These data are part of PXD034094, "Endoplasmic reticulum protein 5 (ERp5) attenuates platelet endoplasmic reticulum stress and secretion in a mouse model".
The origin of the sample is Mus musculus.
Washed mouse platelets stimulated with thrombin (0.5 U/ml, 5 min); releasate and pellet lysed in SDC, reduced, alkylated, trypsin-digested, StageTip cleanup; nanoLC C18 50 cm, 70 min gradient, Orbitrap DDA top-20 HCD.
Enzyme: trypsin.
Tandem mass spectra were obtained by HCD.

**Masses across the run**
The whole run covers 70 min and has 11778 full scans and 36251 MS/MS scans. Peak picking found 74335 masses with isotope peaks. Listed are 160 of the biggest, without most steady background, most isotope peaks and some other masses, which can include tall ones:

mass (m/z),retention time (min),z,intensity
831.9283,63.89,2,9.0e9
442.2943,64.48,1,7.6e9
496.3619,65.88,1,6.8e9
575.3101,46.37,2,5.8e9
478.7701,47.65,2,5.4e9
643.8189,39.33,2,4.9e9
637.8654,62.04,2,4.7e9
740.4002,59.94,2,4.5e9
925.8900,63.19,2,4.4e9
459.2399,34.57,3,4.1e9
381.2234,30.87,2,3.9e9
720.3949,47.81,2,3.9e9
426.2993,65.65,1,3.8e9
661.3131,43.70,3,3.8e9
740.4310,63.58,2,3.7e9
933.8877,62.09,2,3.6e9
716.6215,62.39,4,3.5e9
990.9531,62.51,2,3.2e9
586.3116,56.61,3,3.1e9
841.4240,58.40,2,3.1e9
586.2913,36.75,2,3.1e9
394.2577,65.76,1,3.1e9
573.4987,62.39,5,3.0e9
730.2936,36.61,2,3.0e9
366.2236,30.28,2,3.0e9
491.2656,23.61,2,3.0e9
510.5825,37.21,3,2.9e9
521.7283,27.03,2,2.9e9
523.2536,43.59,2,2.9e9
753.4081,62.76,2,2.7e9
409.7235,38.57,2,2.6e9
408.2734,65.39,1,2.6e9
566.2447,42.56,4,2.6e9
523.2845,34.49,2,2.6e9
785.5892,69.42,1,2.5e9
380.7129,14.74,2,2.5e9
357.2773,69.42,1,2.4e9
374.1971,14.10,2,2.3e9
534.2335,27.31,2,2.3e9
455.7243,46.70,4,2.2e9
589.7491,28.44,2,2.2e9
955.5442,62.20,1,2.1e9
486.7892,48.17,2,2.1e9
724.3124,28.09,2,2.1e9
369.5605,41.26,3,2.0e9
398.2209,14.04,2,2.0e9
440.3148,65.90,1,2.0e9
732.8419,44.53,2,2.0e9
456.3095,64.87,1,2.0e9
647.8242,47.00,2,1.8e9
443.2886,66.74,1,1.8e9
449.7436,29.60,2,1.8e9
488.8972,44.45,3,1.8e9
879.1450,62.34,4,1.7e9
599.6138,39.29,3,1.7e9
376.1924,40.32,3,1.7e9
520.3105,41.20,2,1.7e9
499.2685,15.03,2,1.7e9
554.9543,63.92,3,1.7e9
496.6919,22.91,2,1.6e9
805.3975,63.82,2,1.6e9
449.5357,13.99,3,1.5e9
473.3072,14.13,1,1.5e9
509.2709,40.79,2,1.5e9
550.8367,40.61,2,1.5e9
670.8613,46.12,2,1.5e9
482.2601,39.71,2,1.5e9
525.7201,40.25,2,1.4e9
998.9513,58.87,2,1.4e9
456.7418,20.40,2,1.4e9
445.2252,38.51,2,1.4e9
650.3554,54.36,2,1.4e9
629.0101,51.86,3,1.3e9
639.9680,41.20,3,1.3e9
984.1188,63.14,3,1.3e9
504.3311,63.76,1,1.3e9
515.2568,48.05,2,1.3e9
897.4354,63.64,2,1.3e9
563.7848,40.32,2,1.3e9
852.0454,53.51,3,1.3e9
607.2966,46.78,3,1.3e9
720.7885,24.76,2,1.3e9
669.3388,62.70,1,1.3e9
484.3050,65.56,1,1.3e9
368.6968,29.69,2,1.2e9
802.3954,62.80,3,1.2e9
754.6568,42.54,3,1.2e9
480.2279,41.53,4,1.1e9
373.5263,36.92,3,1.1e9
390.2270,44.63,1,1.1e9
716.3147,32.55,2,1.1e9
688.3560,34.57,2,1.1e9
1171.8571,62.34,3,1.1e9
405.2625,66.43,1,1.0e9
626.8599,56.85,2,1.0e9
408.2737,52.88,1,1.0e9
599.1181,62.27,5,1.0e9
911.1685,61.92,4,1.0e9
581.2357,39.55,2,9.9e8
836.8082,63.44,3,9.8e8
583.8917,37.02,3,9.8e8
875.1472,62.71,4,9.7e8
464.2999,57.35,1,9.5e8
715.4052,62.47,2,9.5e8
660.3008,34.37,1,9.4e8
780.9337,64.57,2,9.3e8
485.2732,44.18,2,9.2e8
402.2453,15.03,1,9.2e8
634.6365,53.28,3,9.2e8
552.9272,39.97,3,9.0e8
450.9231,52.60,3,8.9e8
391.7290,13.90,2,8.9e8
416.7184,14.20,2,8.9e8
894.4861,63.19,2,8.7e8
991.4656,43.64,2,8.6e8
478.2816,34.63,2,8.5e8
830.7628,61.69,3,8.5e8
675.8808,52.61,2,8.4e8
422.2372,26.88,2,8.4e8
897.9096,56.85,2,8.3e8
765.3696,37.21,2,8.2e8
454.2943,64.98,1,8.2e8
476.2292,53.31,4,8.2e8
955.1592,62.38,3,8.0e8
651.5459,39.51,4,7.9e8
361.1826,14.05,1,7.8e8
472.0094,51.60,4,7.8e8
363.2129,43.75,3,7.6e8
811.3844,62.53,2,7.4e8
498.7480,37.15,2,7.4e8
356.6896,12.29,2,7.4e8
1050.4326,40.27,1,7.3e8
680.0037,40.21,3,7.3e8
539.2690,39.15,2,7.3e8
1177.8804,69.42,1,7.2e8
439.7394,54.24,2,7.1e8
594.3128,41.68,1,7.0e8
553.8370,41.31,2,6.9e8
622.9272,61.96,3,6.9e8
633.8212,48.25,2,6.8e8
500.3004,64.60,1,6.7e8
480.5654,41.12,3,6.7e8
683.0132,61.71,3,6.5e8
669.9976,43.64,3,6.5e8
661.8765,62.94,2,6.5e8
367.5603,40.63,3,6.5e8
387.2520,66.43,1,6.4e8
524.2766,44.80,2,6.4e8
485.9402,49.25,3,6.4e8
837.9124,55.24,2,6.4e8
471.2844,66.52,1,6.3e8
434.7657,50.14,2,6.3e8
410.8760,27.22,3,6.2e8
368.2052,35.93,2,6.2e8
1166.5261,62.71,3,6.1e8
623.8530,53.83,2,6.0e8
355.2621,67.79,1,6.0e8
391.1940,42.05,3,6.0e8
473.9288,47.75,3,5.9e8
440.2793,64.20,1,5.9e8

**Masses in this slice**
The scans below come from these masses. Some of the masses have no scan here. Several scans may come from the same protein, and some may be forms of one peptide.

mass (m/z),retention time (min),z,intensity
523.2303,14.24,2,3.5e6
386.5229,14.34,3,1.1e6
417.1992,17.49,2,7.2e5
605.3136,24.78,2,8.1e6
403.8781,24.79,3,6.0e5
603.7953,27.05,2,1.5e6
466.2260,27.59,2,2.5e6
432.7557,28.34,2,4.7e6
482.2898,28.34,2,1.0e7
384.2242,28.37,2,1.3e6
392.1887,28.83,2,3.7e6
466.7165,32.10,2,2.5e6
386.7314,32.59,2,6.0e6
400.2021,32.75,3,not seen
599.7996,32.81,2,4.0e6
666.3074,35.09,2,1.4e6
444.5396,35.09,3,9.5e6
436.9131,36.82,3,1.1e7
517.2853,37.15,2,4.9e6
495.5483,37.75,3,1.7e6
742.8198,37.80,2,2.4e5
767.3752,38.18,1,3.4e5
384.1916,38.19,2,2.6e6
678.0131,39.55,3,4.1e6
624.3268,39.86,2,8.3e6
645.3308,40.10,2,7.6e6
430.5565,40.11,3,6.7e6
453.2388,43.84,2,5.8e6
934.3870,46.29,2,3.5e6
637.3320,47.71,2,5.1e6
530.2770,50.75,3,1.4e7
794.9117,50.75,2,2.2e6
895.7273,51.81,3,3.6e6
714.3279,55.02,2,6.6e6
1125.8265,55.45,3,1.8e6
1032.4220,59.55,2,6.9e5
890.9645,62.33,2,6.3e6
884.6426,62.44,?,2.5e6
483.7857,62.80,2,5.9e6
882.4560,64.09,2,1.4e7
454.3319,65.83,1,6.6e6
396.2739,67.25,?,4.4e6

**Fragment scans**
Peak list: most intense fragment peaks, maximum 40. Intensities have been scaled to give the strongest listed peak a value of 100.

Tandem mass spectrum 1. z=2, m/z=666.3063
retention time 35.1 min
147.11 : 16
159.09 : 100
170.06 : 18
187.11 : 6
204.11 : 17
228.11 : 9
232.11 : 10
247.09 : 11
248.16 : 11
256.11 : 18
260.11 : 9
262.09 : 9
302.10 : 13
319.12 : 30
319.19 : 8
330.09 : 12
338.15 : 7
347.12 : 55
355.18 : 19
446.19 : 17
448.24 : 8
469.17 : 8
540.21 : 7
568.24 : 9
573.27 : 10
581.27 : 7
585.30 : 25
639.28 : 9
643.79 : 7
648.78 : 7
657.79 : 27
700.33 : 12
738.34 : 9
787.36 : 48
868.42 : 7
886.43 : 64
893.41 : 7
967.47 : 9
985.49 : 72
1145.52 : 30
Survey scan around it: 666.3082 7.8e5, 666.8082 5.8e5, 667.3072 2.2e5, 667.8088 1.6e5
Match: WC[Carbamidomethyl]VVSDHEATK
Confidence: confident
Fragment annotation: 147.11: y1, 248.16: y2, 319.19: y3, 448.24: y4, 585.30: y5, 700.33: y6, 787.36: y7, 886.43: y8, 985.49: y9, 1145.52: y10, 573.27: y10 2+, 347.12: b2, 446.19: b3, 868.42: y8-H2O, 967.47: y9-H2O, 319.12: a2, 657.79: parent-NH3 2+, 187.11: internal VS, 232.11: internal C[Carbamidomethyl]V-CO, 260.11: internal C[Carbamidomethyl]V, 338.15: internal HEA, 469.17: internal SDHE, 159.09: imm(W)

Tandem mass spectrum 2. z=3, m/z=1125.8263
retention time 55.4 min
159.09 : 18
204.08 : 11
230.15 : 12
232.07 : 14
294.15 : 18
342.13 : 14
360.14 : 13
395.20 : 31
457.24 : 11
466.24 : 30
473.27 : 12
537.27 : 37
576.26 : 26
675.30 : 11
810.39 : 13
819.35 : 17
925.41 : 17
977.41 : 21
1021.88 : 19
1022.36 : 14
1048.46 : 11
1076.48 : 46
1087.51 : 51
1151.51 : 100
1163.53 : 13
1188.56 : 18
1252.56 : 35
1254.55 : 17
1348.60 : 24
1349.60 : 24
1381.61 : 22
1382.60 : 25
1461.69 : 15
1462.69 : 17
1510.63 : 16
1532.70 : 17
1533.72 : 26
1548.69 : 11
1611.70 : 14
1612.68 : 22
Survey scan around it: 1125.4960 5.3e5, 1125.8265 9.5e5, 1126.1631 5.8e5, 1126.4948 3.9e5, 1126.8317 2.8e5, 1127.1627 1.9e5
Match: TKC[Carbamidomethyl]DQWSAVSGGALAC[Carbamidomethyl]ATEETPEDC[Carbamidomethyl]IAATM[Oxidation]K with an M+1 precursor
Confidence: confident
Fragment annotation: 294.15: y2, 395.20: y3, 466.24: y4, 537.27: y5, 810.39: y7, 925.41: y8, 1151.51: y10, 576.26: y10 2+, 1252.56: y11, 1381.61: y12, 1510.63: y13, 1611.70: y14, 230.15: b2, 819.35: b6, 977.41: b8, 1076.48: b9, 1163.53: b10, 1348.60: b13, 1461.69: b14, 1532.70: b15, 473.27: y5-CH4SO, 1087.51: y10-CH4SO, 1188.56: y11-CH4SO, 232.07: internal AC[Carbamidomethyl], 342.13: internal PED, 360.14: internal TEE, 159.09: imm(W), 1349.60: b13 isotope, 1382.60: y12 isotope, 1462.69: b14 isotope

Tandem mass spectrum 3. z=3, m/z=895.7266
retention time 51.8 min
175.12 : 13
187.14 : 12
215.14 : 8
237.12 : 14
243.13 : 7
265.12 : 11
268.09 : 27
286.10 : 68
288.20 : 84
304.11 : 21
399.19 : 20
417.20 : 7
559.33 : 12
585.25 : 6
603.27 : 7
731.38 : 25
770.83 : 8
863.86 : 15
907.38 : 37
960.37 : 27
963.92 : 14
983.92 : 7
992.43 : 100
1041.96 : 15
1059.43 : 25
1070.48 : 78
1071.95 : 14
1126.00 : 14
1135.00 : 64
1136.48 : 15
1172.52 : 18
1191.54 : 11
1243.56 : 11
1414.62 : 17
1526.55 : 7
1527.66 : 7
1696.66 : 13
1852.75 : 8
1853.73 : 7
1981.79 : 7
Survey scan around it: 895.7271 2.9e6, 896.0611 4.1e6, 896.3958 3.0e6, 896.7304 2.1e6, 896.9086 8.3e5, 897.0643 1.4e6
Match: DSTIEGVGISGEFC[Carbamidomethyl]ENSGDGDRDIR
Confidence: confident
Fragment annotation: 175.12: y1, 288.20: y2, 559.33: y4, 731.38: y6, 770.83: y13 2+, 863.86: y15 2+, 907.38: y16 2+, 963.92: y17 2+, 992.43: y18 2+, 1041.96: y19 2+, 1070.48: y20 2+, 1135.00: y21 2+, 1191.54: y22 2+, 304.11: b3, 417.20: b4, 603.27: b6, 983.92: y18-NH3 2+, 1126.00: y21-H2O 2+, 286.10: b3-H2O, 399.19: b4-H2O, 585.25: b6-H2O, 187.14: internal TI-CO, 215.14: internal TI, 243.13: internal IE
Looks chimeric with: TYLGNALVC[Carbamidomethyl]TC[Carbamidomethyl]YGGSR (2+), giving 265.12: b2, 960.37: y8, 1059.43: y9, 1172.52: y10, 1243.56: y11, 1414.62: y13

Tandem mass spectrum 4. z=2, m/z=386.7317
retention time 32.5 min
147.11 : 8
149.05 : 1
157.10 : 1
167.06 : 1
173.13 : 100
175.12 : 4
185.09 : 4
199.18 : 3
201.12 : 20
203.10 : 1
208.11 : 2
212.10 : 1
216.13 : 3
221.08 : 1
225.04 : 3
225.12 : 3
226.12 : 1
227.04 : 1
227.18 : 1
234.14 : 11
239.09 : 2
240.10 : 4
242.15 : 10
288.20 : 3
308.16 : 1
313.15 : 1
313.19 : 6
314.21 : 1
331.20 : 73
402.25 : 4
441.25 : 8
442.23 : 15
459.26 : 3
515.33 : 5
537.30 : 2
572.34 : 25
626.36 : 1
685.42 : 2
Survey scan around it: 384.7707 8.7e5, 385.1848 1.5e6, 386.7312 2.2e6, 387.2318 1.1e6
Match: SLLQPSK
Confidence: confident
Fragment annotation: 147.11: y1, 234.14: y2, 331.20: y3, 459.26: y4, 572.34: y5, 685.42: y6, 201.12: b2, 314.21: b3, 216.13: y2-H2O, 313.19: y3-H2O, 441.25: y4-H2O, 442.23: y4-NH3, 173.13: a2, 157.10: internal PS-CO, 185.09: internal PS, 199.18: internal LL-CO, 226.12: internal QP, 227.18: internal LL, 242.15: internal LQ, 313.15: internal QPS

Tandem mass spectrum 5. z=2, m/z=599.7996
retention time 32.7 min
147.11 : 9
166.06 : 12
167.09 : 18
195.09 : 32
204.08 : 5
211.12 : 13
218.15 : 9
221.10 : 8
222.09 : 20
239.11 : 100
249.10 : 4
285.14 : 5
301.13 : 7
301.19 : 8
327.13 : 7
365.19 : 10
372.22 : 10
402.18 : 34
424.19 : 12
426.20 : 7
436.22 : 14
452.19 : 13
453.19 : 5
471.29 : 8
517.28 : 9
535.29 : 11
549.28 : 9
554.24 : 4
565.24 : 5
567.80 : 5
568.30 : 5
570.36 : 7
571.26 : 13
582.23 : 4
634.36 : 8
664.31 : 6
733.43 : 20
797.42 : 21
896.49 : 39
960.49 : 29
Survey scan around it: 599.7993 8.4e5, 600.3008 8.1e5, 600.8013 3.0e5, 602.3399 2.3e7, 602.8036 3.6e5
Match: THYYVVAM[Oxidation]AK
Confidence: confident
Fragment annotation: 147.11: y1, 218.15: y2, 365.19: y3, 436.22: y4, 535.29: y5, 634.36: y6, 797.42: y7, 960.49: y8, 549.28: y9 2+, 239.11: b2, 402.18: b3, 565.24: b4, 664.31: b5, 301.19: y3-CH4SO, 372.22: y4-CH4SO, 471.29: y5-CH4SO, 570.36: y6-CH4SO, 733.43: y7-CH4SO, 896.49: y8-CH4SO, 517.28: y9-CH4SO 2+, 221.10: b2-H2O, 211.12: a2, 301.13: internal HY, 327.13: internal YY, 426.20: internal YYV

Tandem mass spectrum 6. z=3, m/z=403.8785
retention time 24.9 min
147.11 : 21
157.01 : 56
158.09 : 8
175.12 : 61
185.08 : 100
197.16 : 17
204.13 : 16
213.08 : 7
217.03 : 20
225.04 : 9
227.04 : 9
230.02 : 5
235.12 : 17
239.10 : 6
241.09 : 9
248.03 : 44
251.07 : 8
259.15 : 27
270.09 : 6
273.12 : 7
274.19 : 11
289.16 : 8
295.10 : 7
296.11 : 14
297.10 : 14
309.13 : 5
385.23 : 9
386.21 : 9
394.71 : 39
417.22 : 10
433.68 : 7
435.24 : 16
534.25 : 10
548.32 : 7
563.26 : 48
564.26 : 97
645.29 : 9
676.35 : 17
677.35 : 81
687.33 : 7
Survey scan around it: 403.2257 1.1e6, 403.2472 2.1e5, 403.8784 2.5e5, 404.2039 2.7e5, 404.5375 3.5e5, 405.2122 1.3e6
Match: HPTVLQNTDGK
Confidence: fairly confident
Fragment annotation: 147.11: y1, 204.13: y2, 534.25: y5, 235.12: b2, 435.24: b4, 548.32: b5, 645.29: y6-NH3, 417.22: b4-H2O

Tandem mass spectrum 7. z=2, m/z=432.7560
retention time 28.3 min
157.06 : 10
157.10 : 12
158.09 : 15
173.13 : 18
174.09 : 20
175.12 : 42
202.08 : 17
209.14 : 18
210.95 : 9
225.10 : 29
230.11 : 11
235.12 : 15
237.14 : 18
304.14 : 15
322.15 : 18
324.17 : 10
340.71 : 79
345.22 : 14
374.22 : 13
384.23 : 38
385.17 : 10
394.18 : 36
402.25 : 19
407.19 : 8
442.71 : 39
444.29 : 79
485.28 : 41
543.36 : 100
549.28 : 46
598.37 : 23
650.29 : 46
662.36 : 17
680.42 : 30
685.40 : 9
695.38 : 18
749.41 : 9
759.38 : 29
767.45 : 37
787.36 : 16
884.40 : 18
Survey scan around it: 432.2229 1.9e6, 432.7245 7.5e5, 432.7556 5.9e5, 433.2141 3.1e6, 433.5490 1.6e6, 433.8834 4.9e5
Match: PSHVVVAR
Confidence: confident
Fragment annotation: 175.12: y1, 345.22: y3, 444.29: y4, 543.36: y5, 680.42: y6, 340.71: y6 2+, 767.45: y7, 384.23: y7 2+, 322.15: b3, 158.09: y1-NH3, 304.14: b3-H2O, 157.10: a2, 209.14: internal HV-CO, 225.10: internal SH, 237.14: internal HV, 324.17: internal SHV

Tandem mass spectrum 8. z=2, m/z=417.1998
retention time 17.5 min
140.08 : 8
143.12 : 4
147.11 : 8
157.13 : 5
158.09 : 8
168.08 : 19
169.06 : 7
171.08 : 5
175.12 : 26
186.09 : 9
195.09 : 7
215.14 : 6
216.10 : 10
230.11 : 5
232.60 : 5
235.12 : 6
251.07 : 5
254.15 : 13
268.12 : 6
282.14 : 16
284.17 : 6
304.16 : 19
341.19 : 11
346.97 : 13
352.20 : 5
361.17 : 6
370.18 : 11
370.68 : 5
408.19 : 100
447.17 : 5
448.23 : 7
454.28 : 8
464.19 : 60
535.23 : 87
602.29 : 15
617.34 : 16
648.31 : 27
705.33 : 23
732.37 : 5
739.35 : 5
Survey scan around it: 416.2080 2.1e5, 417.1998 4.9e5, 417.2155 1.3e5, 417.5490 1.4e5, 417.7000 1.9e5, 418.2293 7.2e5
Match: QGLAC[Carbamidomethyl]ER
Confidence: confident
Fragment annotation: 175.12: y1, 304.16: y2, 464.19: y3, 535.23: y4, 268.12: y4 2+, 648.31: y5, 705.33: y6, 186.09: b2, 447.17: y3-NH3, 168.08: b2-H2O, 169.06: b2-NH3, 282.14: b3-NH3, 352.20: b4-H2O, 158.09: a2, 408.19: parent-H2O 2+

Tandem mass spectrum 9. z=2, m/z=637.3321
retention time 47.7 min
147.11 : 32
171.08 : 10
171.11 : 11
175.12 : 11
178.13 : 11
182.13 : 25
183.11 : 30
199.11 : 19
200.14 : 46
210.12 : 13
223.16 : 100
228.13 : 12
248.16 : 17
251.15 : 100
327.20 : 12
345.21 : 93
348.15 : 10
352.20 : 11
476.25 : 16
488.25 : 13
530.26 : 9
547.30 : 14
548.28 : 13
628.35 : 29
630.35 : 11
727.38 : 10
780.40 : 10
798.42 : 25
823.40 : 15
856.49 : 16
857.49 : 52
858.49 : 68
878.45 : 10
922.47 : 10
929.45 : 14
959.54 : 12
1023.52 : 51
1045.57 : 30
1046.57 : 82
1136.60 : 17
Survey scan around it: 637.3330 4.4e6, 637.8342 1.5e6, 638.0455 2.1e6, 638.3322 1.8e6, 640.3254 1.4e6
Match: HLTVFEAMPTK
Confidence: confident
Fragment annotation: 147.11: y1, 248.16: y2, 345.21: y3, 476.25: y4, 547.30: y5, 823.40: y7, 922.47: y8, 1023.52: y9, 1136.60: y10, 251.15: b2, 352.20: b3, 727.38: b6, 798.42: b7, 929.45: b8, 327.20: y3-H2O, 530.26: y5-NH3, 223.16: a2, 171.11: internal PT-CO, 199.11: internal PT, 348.15: internal FEA

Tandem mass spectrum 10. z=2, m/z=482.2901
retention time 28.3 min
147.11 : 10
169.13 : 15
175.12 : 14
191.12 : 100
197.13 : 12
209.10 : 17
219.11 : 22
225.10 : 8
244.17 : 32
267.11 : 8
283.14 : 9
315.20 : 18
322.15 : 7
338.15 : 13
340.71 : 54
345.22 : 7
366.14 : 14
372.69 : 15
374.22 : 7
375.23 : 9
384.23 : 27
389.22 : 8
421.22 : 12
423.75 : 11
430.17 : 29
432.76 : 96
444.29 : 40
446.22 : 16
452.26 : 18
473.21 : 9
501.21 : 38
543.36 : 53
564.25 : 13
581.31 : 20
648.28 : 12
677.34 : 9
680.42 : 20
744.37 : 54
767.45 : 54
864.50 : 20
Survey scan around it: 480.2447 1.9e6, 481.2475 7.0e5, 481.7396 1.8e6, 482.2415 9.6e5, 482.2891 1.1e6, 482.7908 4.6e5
Relative to scan 7, the neutral mass is about 99.07 Da heavier. The two peak together, so the shorter may have broken off the longer in the ion source. Recurring here: scan 7's y1, y3, y4, y5, y6, y6 2+, y7 and y7 2+. Moved by the same mass: scan 7's b3 to 421.22 (b4 here).
Match: VPSHVVVAR
Confidence: confident
Fragment annotation: 175.12: y1, 345.22: y3, 444.29: y4, 543.36: y5, 680.42: y6, 340.71: y6 2+, 767.45: y7, 384.23: y7 2+, 864.50: y8, 432.76: y8 2+, 197.13: b2, 421.22: b4, 375.23: y7-H2O 2+, 423.75: y8-H2O 2+, 169.13: a2, 225.10: internal SH, 322.15: internal PSH
Looks chimeric with: AFYEHAPK (2+), giving 147.11: y1, 219.11: b2, 244.17: y2, 315.20: y3, 452.26: y4, 581.31: y5, 648.28: b5, 744.37: y6

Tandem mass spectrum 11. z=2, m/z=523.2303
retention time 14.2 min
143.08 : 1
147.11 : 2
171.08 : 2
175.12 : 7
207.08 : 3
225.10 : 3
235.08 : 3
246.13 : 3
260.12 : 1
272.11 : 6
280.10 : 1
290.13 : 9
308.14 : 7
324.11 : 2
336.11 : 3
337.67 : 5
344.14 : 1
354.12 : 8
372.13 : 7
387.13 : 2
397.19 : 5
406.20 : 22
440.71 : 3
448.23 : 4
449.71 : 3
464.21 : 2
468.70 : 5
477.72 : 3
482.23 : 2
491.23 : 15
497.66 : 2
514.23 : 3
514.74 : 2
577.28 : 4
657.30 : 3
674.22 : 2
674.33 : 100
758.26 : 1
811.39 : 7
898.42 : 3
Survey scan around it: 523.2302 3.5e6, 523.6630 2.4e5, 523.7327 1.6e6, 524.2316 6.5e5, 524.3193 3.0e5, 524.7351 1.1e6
Match: M[Oxidation]SHPEC[Carbamidomethyl]IR
Confidence: confident
Fragment annotation: 175.12: y1, 448.23: y3, 577.28: y4, 674.33: y5, 337.67: y5 2+, 811.39: y6, 406.20: y6 2+, 898.42: y7, 449.71: y7 2+, 235.08: b2, 372.13: b3, 758.26: b6, 657.30: y5-NH3, 397.19: y6-H2O 2+, 440.71: y7-H2O 2+, 171.08: b2-CH4SO, 308.14: b3-CH4SO, 354.12: b3-H2O, 207.08: a2, 344.14: a3, 491.23: parent-CH4SO 2+, 514.23: parent-H2O 2+, 225.10: internal SH, 387.13: internal PEC[Carbamidomethyl]

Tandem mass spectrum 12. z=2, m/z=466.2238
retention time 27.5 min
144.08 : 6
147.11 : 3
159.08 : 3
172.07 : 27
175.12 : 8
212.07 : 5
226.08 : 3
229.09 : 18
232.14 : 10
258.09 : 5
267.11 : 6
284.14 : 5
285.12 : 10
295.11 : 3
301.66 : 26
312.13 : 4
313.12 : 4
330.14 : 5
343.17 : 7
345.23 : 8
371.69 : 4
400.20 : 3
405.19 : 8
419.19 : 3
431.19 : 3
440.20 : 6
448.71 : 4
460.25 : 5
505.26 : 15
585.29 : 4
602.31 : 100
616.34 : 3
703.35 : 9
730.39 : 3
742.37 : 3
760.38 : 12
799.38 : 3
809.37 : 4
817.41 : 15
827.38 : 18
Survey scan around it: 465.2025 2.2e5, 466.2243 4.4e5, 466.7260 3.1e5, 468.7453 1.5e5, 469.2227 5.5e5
Match: NGGTPC[Carbamidomethyl]LGR
Confidence: confident
Fragment annotation: 175.12: y1, 232.14: y2, 345.23: y3, 505.26: y4, 602.31: y5, 301.66: y5 2+, 703.35: y6, 760.38: y7, 817.41: y8, 172.07: b2, 229.09: b3, 330.14: b4, 585.29: y5-NH3, 343.17: y6-H2O 2+, 742.37: y7-H2O, 371.69: y7-H2O 2+, 799.38: y8-H2O, 400.20: y8-H2O 2+, 212.07: b3-NH3, 312.13: b4-H2O, 313.12: b4-NH3, 144.08: a2, 159.08: internal GT, 258.09: internal PC[Carbamidomethyl]

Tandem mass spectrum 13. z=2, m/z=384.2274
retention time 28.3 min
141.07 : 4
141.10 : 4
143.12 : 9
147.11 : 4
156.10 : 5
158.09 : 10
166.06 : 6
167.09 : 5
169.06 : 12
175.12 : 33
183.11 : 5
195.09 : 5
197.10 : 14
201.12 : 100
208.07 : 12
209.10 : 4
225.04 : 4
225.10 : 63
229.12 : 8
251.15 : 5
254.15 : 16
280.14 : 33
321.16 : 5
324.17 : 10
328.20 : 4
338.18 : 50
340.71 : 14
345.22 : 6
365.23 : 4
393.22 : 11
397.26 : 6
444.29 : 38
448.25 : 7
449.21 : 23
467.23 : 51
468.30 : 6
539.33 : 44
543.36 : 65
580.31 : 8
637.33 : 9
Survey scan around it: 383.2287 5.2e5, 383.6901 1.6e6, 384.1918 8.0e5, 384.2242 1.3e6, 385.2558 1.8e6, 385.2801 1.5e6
Relative to scan 7, this peptide measures about 97.06 Da lighter. The two peak together, so the shorter may have broken off the longer in the ion source. Recurring here: scan 7's y1, y3, y4, y5 and y6 2+. Moved by the same mass: that scan's b3 to 225.10 (b2 here).
Match: SHVVVAR
Confidence: fairly confident
Fragment annotation: 175.12: y1, 345.22: y3, 444.29: y4, 543.36: y5, 340.71: y6 2+, 225.10: b2, 324.17: b3, 158.09: y1-NH3, 328.20: y3-NH3, 197.10: a2

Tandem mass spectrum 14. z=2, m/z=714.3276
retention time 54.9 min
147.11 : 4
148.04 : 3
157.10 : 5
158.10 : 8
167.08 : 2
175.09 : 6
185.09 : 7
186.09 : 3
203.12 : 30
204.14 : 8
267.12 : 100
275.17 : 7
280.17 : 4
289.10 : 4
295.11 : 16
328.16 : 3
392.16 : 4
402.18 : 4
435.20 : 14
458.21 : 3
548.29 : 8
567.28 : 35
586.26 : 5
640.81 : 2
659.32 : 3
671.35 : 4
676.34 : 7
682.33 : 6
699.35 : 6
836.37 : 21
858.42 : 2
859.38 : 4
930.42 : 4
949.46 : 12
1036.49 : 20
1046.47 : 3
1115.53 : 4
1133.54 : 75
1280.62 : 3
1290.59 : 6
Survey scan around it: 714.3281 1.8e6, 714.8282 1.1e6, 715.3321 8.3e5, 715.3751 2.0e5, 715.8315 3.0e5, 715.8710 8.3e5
Match: M[Oxidation]FPSLC[Carbamidomethyl]QLC[Carbamidomethyl]AGK
Confidence: confident
Fragment annotation: 147.11: y1, 204.14: y2, 275.17: y3, 435.20: y4, 548.29: y5, 676.34: y6, 836.37: y7, 949.46: y8, 1036.49: y9, 1133.54: y10, 567.28: y10 2+, 1280.62: y11, 640.81: y11 2+, 295.11: b2, 392.16: b3, 659.32: y6-NH3, 1115.53: y10-H2O, 328.16: b3-CH4SO, 267.12: a2, 682.33: parent-CH4SO 2+, 157.10: internal PS-CO, 167.08: internal PS-H2O, 185.09: internal PS, 289.10: internal C[Carbamidomethyl]Q, 402.18: internal LC[Carbamidomethyl]Q, 458.21: internal PSLC[Carbamidomethyl], 586.26: internal PSLC[Carbamidomethyl]Q, 699.35: internal PSLC[Carbamidomethyl]QL

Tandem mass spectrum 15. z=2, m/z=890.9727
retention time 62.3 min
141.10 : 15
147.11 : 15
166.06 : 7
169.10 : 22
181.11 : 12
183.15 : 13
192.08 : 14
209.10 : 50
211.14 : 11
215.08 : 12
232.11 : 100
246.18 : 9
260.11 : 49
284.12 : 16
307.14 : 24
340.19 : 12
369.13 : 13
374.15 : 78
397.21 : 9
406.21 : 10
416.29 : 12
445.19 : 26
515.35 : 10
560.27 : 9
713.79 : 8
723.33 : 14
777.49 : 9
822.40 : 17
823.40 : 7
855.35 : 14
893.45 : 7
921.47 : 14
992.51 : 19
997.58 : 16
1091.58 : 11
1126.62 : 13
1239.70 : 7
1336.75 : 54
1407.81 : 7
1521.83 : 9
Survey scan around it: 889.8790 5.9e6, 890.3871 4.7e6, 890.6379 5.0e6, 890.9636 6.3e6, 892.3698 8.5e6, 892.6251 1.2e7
Match: C[Carbamidomethyl]VNAPLEGYYVVAVVK
Confidence: confident
Fragment annotation: 147.11: y1, 246.18: y2, 416.29: y4, 515.35: y5, 777.49: y7, 997.58: y9, 1126.62: y10, 1239.70: y11, 1336.75: y12, 1521.83: y14, 260.11: b2, 374.15: b3, 445.19: b4, 232.11: a2, 141.10: internal AP-CO, 169.10: internal AP, 183.15: internal PL-CO, 211.14: internal PL, 340.19: internal PLE, 397.21: internal PLEG, 560.27: internal PLEGY, 723.33: internal PLEGYY

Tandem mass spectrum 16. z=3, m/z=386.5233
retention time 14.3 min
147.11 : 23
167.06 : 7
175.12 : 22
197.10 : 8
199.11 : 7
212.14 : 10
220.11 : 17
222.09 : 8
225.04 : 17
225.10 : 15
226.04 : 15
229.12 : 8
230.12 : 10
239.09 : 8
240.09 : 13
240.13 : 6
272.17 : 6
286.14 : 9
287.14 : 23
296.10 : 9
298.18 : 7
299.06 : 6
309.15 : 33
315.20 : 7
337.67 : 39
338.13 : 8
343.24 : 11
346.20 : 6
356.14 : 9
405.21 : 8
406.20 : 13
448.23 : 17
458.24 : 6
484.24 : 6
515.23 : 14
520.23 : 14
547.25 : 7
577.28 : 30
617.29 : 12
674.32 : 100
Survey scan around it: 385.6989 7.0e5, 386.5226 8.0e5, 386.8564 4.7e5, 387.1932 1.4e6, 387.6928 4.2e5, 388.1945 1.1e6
Relative to scan 11, this peptide measures about 112.10 Da heavier. Recurring here: scan 11's y1, y3, y4, y5, y5 2+ and y6 2+. Moved by the same mass: that scan's b3 to 484.24 (b4 here).
Match: KMSHPEC[Carbamidomethyl]IR
Confidence: confident
Fragment annotation: 175.12: y1, 448.23: y3, 577.28: y4, 674.32: y5, 337.67: y5 2+, 406.20: y6 2+, 515.23: y8 2+, 484.24: b4, 197.10: internal SH-CO, 225.10: internal SH, 338.13: internal MSH-H2O, 356.14: internal MSH

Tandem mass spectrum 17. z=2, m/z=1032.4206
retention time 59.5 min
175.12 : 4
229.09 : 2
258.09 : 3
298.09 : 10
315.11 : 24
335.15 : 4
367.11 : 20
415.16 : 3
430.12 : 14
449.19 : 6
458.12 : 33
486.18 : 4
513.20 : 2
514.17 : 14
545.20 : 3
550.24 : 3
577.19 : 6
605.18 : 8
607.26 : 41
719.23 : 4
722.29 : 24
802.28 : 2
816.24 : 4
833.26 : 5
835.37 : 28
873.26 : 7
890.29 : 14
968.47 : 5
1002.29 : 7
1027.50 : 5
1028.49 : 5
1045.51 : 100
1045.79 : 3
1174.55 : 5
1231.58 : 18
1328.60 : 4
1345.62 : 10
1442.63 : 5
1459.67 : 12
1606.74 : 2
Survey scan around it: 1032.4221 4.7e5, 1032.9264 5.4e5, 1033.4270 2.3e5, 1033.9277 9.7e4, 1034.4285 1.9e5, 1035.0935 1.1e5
Match: none found

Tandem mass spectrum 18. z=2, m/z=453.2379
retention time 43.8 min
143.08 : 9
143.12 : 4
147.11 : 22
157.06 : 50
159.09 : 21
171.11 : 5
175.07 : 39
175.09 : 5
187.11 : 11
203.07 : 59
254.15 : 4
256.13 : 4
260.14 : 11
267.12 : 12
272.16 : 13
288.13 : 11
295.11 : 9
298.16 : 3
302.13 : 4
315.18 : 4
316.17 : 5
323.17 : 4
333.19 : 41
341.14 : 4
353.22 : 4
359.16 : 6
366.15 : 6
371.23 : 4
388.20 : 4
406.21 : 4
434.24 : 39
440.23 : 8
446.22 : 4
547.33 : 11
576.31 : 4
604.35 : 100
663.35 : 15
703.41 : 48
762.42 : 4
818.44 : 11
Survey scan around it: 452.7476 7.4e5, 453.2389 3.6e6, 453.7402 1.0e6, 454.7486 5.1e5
Match: SDVGITWK
Confidence: confident
Fragment annotation: 147.11: y1, 333.19: y2, 434.24: y3, 547.33: y4, 604.35: y5, 703.41: y6, 818.44: y7, 203.07: b2, 302.13: b3, 359.16: b4, 315.18: y2-H2O, 316.17: y2-NH3, 341.14: b4-H2O, 175.07: a2, 143.12: internal GI-CO, 171.11: internal GI, 254.15: internal GIT-H2O, 260.14: internal TW-CO, 272.16: internal GIT, 288.13: internal TW, 371.23: internal VGIT, 159.09: imm(W)

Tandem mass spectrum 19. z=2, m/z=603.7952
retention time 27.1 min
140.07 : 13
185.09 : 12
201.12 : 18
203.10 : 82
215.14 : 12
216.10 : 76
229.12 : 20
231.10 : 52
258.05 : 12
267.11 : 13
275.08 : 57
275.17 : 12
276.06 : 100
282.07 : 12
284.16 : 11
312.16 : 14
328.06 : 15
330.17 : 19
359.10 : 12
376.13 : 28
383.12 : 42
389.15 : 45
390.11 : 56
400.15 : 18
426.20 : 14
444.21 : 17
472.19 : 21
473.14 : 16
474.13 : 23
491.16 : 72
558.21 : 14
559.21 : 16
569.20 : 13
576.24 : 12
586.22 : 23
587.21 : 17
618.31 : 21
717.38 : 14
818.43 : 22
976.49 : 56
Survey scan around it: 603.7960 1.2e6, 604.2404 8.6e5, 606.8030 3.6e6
Match: TEGTTVDEVQK
Confidence: confident
Fragment annotation: 275.17: y2, 618.31: y5, 717.38: y6, 818.43: y7, 976.49: y9, 231.10: b2, 203.10: a2

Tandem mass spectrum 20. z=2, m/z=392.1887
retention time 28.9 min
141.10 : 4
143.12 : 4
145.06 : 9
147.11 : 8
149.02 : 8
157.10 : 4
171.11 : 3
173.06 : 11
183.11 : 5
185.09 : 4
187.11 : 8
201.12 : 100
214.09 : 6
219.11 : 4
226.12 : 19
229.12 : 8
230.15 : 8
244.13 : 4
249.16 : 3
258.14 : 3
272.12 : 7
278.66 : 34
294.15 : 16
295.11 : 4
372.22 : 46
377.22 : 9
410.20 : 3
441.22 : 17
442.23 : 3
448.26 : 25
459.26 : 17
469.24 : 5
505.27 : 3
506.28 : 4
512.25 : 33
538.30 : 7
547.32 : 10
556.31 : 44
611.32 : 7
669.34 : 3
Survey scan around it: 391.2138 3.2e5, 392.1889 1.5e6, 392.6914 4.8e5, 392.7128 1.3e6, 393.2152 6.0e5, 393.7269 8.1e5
Match: GDVAFM[Oxidation]K
Confidence: confident
Fragment annotation: 147.11: y1, 294.15: y2, 441.22: y3, 512.25: y4, 611.32: y5, 173.06: b2, 272.12: b3, 230.15: y2-CH4SO, 377.22: y3-CH4SO, 448.26: y4-CH4SO, 547.32: y5-CH4SO, 145.06: a2, 244.13: a3

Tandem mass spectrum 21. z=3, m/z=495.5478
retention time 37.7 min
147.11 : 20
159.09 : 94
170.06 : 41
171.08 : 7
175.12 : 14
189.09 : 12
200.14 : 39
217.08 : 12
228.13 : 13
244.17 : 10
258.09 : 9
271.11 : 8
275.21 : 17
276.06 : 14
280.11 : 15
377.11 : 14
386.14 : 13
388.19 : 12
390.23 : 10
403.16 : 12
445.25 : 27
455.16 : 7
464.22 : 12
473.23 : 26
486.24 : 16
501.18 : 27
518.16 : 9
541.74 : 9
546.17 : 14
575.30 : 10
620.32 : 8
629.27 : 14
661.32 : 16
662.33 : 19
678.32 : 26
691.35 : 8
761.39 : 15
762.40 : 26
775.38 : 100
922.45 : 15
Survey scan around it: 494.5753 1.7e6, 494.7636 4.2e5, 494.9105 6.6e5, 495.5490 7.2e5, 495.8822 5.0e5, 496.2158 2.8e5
Match: WTDC[Carbamidomethyl]FPC[Carbamidomethyl]QDKK
Confidence: confident
Fragment annotation: 147.11: y1, 275.21: y2, 390.23: y3, 678.32: y5, 775.38: y6, 388.19: y6 2+, 922.45: y7, 541.74: y8 2+, 403.16: b3, 377.11: internal TDC[Carbamidomethyl], 501.18: internal PC[Carbamidomethyl]QD, 629.27: internal PC[Carbamidomethyl]QDK, 159.09: imm(W)

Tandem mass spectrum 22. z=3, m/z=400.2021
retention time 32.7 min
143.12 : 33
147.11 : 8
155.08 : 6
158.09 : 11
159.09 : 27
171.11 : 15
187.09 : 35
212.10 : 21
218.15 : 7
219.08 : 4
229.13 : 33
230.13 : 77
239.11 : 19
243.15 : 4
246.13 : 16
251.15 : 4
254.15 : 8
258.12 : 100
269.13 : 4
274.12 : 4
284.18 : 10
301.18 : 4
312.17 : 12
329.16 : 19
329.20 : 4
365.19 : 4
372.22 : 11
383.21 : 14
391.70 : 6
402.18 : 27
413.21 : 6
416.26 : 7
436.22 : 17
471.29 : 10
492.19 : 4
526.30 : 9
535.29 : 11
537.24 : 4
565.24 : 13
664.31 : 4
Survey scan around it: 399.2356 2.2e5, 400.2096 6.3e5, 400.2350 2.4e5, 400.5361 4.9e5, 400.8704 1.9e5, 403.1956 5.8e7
The same neutral mass as scan 5, in a different charge state and at about the same time. Shared peaks include that scan's b3, b4, b5, y1, y2, y3, y4 and y5.
Match: THYYVVAM[Oxidation]AK
Confidence: confident
Fragment annotation: 147.11: y1, 218.15: y2, 365.19: y3, 436.22: y4, 535.29: y5, 239.11: b2, 402.18: b3, 565.24: b4, 664.31: b5, 372.22: y4-CH4SO, 471.29: y5-CH4SO, 274.12: b4-H2O 2+, 537.24: a4

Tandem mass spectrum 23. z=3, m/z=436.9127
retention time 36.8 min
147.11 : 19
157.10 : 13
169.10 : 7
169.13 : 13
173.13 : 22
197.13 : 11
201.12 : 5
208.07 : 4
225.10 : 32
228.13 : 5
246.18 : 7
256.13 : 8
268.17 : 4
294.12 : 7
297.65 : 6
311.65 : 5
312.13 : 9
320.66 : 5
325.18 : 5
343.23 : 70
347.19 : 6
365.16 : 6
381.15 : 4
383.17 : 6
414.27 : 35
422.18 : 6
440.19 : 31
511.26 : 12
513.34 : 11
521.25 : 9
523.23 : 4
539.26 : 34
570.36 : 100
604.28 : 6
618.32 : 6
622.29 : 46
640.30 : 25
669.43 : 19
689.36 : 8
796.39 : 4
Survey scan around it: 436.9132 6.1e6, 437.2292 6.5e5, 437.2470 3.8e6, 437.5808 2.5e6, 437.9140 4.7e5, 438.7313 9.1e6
Match: SHSAGVTVGVAPVK
Confidence: confident
Fragment annotation: 147.11: y1, 246.18: y2, 343.23: y3, 414.27: y4, 513.34: y5, 570.36: y6, 669.43: y7, 225.10: b2, 312.13: b3, 383.17: b4, 440.19: b5, 539.26: b6, 640.30: b7, 320.66: b7 2+, 796.39: b9, 294.12: b3-H2O, 365.16: b4-H2O, 422.18: b5-H2O, 521.25: b6-H2O, 622.29: b7-H2O, 311.65: b7-H2O 2+, 511.26: a6, 157.10: internal GV, 169.10: internal AP, 169.13: internal PV-CO, 173.13: internal VT-CO, 197.13: internal PV, 201.12: internal VT, 228.13: internal AGV, 268.17: internal VAP

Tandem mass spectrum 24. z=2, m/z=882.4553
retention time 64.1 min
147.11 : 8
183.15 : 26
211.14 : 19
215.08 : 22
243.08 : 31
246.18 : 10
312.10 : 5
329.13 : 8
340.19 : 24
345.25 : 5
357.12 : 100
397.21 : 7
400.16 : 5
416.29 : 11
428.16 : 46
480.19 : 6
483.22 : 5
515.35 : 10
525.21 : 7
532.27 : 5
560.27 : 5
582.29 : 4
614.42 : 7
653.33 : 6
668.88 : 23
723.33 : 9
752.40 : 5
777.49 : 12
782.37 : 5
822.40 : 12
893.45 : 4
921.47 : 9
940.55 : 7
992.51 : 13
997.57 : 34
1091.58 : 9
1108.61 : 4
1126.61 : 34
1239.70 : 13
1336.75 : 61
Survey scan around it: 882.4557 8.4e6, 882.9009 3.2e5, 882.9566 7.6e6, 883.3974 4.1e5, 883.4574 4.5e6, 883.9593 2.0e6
Against scan 15, this peptide measures about 17.03 Da lighter. Shared peaks include that scan's y2, y4, y5, y7, y9, y10, y11 and y12. Moved by the same mass: that scan's b3 to 357.12, b4 to 428.16.
Match: C[Pyro-carbamidomethyl]VNAPLEGYYVVAVVK
Confidence: leaning
Fragment annotation: 147.11: y1, 246.18: y2, 345.25: y3, 416.29: y4, 515.35: y5, 614.42: y6, 777.49: y7, 940.55: y8, 997.57: y9, 1126.61: y10, 1239.70: y11, 1336.75: y12, 668.88: y12 2+, 243.08: b2, 357.12: b3, 428.16: b4, 525.21: b5, 1108.61: y10-H2O, 215.08: a2, 329.13: a3, 400.16: a4, 183.15: internal PL-CO, 211.14: internal PL, 340.19: internal PLE, 397.21: internal PLEG, 483.22: internal GYYV, 560.27: internal PLEGY, 723.33: internal PLEGYY

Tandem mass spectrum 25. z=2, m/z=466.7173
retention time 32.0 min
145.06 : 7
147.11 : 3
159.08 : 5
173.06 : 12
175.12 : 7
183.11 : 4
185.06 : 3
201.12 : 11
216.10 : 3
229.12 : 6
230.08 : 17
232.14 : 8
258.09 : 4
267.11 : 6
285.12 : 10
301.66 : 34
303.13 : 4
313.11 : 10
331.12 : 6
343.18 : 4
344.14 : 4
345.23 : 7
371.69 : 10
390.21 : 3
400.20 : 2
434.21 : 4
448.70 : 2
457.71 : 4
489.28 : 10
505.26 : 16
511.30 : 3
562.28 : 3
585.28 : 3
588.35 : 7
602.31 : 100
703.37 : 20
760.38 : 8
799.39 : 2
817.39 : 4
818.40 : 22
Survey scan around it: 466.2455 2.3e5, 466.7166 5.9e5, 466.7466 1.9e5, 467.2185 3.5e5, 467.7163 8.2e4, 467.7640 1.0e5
Compared with scan 12, this peptide measures about 0.99 Da heavier. The peaks in common include that scan's y1, y2, y3, y4, y5, y5 2+ and y7. Shifted by that mass: that scan's b2 to 173.06, b3 to 230.08, b4 to 331.12.
Match: N[Deamidated]GGTPC[Carbamidomethyl]LGR
Confidence: confident
Fragment annotation: 175.12: y1, 232.14: y2, 345.23: y3, 505.26: y4, 602.31: y5, 301.66: y5 2+, 760.38: y7, 173.06: b2, 230.08: b3, 331.12: b4, 585.28: y5-NH3, 343.18: y6-H2O 2+, 371.69: y7-H2O 2+, 799.39: y8-H2O, 400.20: y8-H2O 2+, 313.11: b4-H2O, 145.06: a2, 303.13: a4, 457.71: parent-H2O 2+, 159.08: internal GT, 216.10: internal GGT, 258.09: internal PC[Carbamidomethyl]

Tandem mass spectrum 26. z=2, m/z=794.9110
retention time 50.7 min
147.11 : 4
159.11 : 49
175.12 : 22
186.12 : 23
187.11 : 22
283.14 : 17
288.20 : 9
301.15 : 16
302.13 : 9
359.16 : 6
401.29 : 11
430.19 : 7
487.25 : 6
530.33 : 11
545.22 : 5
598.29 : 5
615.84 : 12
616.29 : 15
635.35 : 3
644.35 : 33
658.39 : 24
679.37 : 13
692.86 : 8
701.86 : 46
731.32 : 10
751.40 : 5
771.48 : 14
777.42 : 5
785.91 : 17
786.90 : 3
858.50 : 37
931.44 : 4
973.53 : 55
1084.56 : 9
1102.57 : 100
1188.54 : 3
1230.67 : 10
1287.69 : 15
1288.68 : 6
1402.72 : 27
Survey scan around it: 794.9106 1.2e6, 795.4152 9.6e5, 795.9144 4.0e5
Match: SVDGKEDSIQELLR
Confidence: confident
Fragment annotation: 175.12: y1, 288.20: y2, 401.29: y3, 530.33: y4, 658.39: y5, 771.48: y6, 858.50: y7, 973.53: y8, 1102.57: y9, 1230.67: y10, 615.84: y10 2+, 1287.69: y11, 644.35: y11 2+, 1402.72: y12, 701.86: y12 2+, 751.40: y13 2+, 187.11: b2, 302.13: b3, 359.16: b4, 487.25: b5, 616.29: b6, 731.32: b7, 931.44: b9, 1188.54: b11, 1084.56: y9-H2O, 635.35: y11-H2O 2+, 692.86: y12-H2O 2+, 598.29: b6-H2O, 159.11: a2, 785.91: parent-H2O 2+, 186.12: internal GK, 301.15: internal DGK, 430.19: internal DGKE

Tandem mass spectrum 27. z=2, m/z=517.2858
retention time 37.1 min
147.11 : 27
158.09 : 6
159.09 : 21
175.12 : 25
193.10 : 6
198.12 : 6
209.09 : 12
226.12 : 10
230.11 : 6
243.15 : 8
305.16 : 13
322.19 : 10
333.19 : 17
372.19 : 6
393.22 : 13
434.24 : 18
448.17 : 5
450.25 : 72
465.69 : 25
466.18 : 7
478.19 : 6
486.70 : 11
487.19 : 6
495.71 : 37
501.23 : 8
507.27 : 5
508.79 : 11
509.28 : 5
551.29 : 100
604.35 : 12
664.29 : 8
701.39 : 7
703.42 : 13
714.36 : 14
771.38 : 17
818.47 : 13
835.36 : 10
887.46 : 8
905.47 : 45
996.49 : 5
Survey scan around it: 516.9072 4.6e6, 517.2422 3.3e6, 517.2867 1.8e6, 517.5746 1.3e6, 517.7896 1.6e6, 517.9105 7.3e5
Compared with scan 18, this peptide measures about 128.10 Da heavier. Recurring here: scan 18's y1, y2, y3, y5 and y6.
Match: KSDVGITWK
Confidence: confident
Fragment annotation: 147.11: y1, 333.19: y2, 434.24: y3, 604.35: y5, 703.42: y6, 905.47: y8, 701.39: b7, 887.46: b8, 198.12: b2-H2O, 159.09: imm(W)

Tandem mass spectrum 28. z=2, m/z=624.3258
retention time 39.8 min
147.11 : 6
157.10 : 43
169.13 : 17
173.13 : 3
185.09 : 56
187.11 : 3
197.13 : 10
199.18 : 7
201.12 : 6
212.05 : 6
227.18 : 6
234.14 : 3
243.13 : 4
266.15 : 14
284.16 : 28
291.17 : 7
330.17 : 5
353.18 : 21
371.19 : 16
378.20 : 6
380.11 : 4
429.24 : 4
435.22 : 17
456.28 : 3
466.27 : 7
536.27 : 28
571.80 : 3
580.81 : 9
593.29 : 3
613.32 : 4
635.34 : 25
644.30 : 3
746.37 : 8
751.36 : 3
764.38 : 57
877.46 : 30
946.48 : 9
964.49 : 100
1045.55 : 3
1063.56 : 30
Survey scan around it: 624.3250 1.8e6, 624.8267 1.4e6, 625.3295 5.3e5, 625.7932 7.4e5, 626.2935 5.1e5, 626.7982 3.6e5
Match: SPVSIEVTGSGSK
Confidence: confident
Fragment annotation: 147.11: y1, 234.14: y2, 291.17: y3, 378.20: y4, 435.22: y5, 536.27: y6, 635.34: y7, 764.38: y8, 877.46: y9, 964.49: y10, 1063.56: y11, 580.81: y12 2+, 185.09: b2, 284.16: b3, 371.19: b4, 613.32: b6, 746.37: y8-H2O, 946.48: y10-H2O, 1045.55: y11-H2O, 571.80: y12-H2O 2+, 266.15: b3-H2O, 353.18: b4-H2O, 466.27: b5-H2O, 157.10: a2, 169.13: internal PV-CO, 173.13: internal SI-CO, 187.11: internal VS, 197.13: internal PV, 201.12: internal SI, 243.13: internal IE, 330.17: internal SIE, 429.24: internal VSIE

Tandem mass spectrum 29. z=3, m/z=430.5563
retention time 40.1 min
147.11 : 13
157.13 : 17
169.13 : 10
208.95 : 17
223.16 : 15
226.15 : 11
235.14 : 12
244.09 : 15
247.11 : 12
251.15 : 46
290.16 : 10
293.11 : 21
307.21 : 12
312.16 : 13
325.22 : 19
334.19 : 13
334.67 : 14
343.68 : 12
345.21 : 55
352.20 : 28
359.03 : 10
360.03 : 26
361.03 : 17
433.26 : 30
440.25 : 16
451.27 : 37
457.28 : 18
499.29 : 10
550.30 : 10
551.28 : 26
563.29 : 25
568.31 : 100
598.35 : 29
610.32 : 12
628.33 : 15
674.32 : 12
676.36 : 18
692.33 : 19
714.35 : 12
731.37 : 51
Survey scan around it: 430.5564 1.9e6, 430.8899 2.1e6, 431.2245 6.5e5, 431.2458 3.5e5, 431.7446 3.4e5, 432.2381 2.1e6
Compared with scan 9, the neutral mass is about 16.00 Da heavier. The peaks in common include scan 9's b2, b3, y1 and y3. Moved by the same mass: that scan's y5 to 563.29.
Match: HLTVFEAM[Oxidation]PTK
Confidence: confident
Fragment annotation: 147.11: y1, 345.21: y3, 563.29: y5, 692.33: y6, 251.15: b2, 352.20: b3, 451.27: b4, 499.29: y5-CH4SO, 628.33: y6-CH4SO, 674.32: y6-H2O, 334.19: b3-H2O, 433.26: b4-H2O, 223.16: a2

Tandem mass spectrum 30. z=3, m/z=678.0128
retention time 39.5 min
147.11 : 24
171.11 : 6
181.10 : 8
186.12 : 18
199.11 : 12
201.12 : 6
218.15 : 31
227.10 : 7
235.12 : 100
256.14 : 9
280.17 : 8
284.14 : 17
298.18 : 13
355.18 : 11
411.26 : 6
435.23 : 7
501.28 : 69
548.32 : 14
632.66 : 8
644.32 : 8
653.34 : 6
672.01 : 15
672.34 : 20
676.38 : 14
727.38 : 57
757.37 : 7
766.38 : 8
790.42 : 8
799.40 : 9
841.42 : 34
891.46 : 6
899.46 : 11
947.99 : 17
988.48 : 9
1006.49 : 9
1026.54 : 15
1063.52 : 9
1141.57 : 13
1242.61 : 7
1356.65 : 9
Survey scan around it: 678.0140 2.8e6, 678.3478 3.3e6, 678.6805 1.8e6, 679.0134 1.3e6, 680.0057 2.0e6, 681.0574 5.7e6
Relative to scan 6, the neutral mass is about 822.40 Da heavier. Recurring here: that scan's b2, b4, b5 and y1. Moved by the same mass: scan 6's y2 to 1026.54 (y9 here), y5 to 1356.65 (y12 here).
Match: HPTVLQNTDGKNPEPWAK
Confidence: confident
Fragment annotation: 147.11: y1, 218.15: y2, 501.28: y4, 727.38: y6, 841.42: y7, 1026.54: y9, 1141.57: y10, 1242.61: y11, 1356.65: y12, 799.40: y14 2+, 899.46: y16 2+, 947.99: y17 2+, 235.12: b2, 435.23: b4, 548.32: b5, 676.38: b6, 790.42: b7, 1006.49: b9, 1063.52: b10, 766.38: b14 2+, 201.12: y2-NH3, 988.48: b9-H2O, 644.32: b12-H2O 2+, 757.37: b14-H2O 2+, 672.01: parent-H2O 3+, 672.34: parent-NH3 3+, 171.11: internal PT-CO, 181.10: internal PT-H2O, 186.12: internal GK, 199.11: internal PT, 227.10: internal PE, 256.14: internal PW-CO, 280.17: internal PTV-H2O, 284.14: internal PW, 298.18: internal PTV, 355.18: internal PWA, 411.26: internal PTVL

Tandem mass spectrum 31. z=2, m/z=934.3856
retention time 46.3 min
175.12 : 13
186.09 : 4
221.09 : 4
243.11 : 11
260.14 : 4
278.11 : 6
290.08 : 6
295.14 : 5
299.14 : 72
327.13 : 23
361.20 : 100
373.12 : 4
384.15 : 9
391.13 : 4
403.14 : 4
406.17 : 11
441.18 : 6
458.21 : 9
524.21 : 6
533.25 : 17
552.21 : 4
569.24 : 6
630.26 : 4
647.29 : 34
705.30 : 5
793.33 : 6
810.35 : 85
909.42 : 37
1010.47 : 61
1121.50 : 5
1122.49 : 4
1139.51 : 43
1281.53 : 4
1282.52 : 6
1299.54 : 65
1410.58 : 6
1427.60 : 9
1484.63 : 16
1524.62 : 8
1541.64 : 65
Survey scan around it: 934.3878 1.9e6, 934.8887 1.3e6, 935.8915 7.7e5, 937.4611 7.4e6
Match: YYGGQC[Carbamidomethyl]ETVYNGDWR
Confidence: confident
Fragment annotation: 175.12: y1, 361.20: y2, 533.25: y4, 647.29: y5, 810.35: y6, 909.42: y7, 1010.47: y8, 1139.51: y9, 1299.54: y10, 1427.60: y11, 1484.63: y12, 1541.64: y13, 327.13: b2, 384.15: b3, 441.18: b4, 569.24: b5, 630.26: y5-NH3, 793.33: y6-NH3, 1121.50: y9-H2O, 1122.49: y9-NH3, 1281.53: y10-H2O, 1282.52: y10-NH3, 1410.58: y11-NH3, 705.30: y11-H2O 2+, 1524.62: y13-NH3, 552.21: b5-NH3, 299.14: a2, 186.09: internal GQ, 221.09: internal YG, 243.11: internal GGQ, 278.11: internal YN, 290.08: internal C[Carbamidomethyl]E, 373.12: internal C[Carbamidomethyl]ET-H2O, 391.13: internal C[Carbamidomethyl]ET, 403.14: internal GGQC[Carbamidomethyl], 406.17: internal YGGQ

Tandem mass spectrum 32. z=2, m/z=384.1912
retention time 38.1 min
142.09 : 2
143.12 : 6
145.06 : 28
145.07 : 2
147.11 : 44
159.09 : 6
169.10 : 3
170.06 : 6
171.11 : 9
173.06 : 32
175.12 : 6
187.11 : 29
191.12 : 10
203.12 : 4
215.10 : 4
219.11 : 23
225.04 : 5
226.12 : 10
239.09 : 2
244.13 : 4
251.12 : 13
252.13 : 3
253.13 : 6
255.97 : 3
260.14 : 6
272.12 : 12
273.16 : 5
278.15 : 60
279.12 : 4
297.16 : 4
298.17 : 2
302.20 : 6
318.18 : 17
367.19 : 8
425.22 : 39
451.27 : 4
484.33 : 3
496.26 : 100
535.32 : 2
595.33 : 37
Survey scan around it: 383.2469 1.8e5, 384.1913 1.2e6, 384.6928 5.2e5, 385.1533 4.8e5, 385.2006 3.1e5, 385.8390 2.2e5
Compared with scan 20, the neutral mass is about 16.00 Da lighter. Shared peaks include that scan's b2, b3 and y1. Shifted by that mass: that scan's y2 to 278.15, y3 to 425.22, y4 to 496.26, y5 to 595.33.
Match: GDVAFMK
Confidence: confident
Fragment annotation: 147.11: y1, 278.15: y2, 425.22: y3, 496.26: y4, 595.33: y5, 298.17: y5 2+, 173.06: b2, 272.12: b3, 260.14: y2-H2O, 145.06: a2, 244.13: a3, 143.12: internal VA-CO, 171.11: internal VA, 187.11: internal DV-CO, 191.12: internal AF-CO, 215.10: internal DV, 219.11: internal AF, 251.12: internal FM-CO, 279.12: internal FM, 318.18: internal VAF

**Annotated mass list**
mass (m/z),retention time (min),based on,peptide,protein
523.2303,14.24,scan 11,M[Oxidation]SHPEC[Carbamidomethyl]IR,Inhca
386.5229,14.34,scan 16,KMSHPEC[Carbamidomethyl]IR,Inhca
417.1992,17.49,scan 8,QGLAC[Carbamidomethyl]ER,C8a
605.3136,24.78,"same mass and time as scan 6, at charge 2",HPTVLQNTDGK,Inhca
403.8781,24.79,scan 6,HPTVLQNTDGK,Inhca
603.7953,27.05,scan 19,TEGTTVDEVQK,C8a
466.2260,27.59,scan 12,NGGTPC[Carbamidomethyl]LGR,C8a
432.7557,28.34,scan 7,PSHVVVAR,Inhca
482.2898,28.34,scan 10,VPSHVVVAR,Inhca
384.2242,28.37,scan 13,SHVVVAR,Inhca
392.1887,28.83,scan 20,GDVAFM[Oxidation]K,Inhca
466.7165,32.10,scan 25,N[Deamidated]GGTPC[Carbamidomethyl]LGR,C8a
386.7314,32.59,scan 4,SLLQPSK,C8a
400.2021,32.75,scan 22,THYYVVAM[Oxidation]AK,Inhca
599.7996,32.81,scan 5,THYYVVAM[Oxidation]AK,Inhca
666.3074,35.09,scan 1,WC[Carbamidomethyl]VVSDHEATK,Inhca
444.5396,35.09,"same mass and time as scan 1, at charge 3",WC[Carbamidomethyl]VVSDHEATK,Inhca
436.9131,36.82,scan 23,SHSAGVTVGVAPVK,C8a
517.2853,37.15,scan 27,KSDVGITWK,Inhca
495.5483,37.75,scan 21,WTDC[Carbamidomethyl]FPC[Carbamidomethyl]QDKK,C8a
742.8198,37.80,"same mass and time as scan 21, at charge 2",WTDC[Carbamidomethyl]FPC[Carbamidomethyl]QDKK,C8a
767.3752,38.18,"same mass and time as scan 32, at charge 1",GDVAFMK,Inhca
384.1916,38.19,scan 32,GDVAFMK,Inhca
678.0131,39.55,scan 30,HPTVLQNTDGKNPEPWAK,Inhca
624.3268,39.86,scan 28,SPVSIEVTGSGSK,C8a
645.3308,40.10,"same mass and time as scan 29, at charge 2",HLTVFEAM[Oxidation]PTK,Inhca
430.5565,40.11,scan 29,HLTVFEAM[Oxidation]PTK,Inhca
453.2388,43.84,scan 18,SDVGITWK,Inhca
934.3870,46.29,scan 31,YYGGQC[Carbamidomethyl]ETVYNGDWR,C8a
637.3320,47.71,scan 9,HLTVFEAMPTK,Inhca
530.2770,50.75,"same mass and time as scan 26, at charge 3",SVDGKEDSIQELLR,Inhca
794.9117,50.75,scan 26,SVDGKEDSIQELLR,Inhca
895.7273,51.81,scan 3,DSTIEGVGISGEFC[Carbamidomethyl]ENSGDGDRDIR,C8a
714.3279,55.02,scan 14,M[Oxidation]FPSLC[Carbamidomethyl]QLC[Carbamidomethyl]AGK,Inhca
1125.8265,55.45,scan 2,TKC[Carbamidomethyl]DQWSAVSGGALAC[Carbamidomethyl]ATEETPEDC[Carbamidomethyl]IAATM[Oxidation]K with an M+1 precursor,Inhca
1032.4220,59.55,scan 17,not assigned,-
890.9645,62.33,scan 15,C[Carbamidomethyl]VNAPLEGYYVVAVVK,Inhca
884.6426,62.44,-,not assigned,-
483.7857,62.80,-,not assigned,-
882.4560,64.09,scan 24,C[Pyro-carbamidomethyl]VNAPLEGYYVVAVVK (uncertain),"Inhca, if the peptide is right"
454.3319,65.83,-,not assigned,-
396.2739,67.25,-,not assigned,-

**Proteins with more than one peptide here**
- Scans 1, 2, 5, 6, 7, 9, 10, 11, 13, 14, 15, 16, 18, 20, 22, 26, 27, 29, 30 and 32: 17 peptides of Inhibitor of carbonic anhydrase (Inhca, Q9DBD0). These scans cover residues 27-37, 61-69, 112-121, 180-191, 226-236, 265-287, 366-396, 438-462 and 550-574 of its 700 residues. Scan 24 may belong here too.
- Scans 3, 4, 8, 12, 19, 21, 23, 25, 28 and 31: 9 peptides of Complement component C8 alpha chain (C8a, Q8K182). These scans cover residues 47-57, 62-68, 172-186, 245-271, 364-374, 386-410, 524-530 and 572-580 of its 587 residues.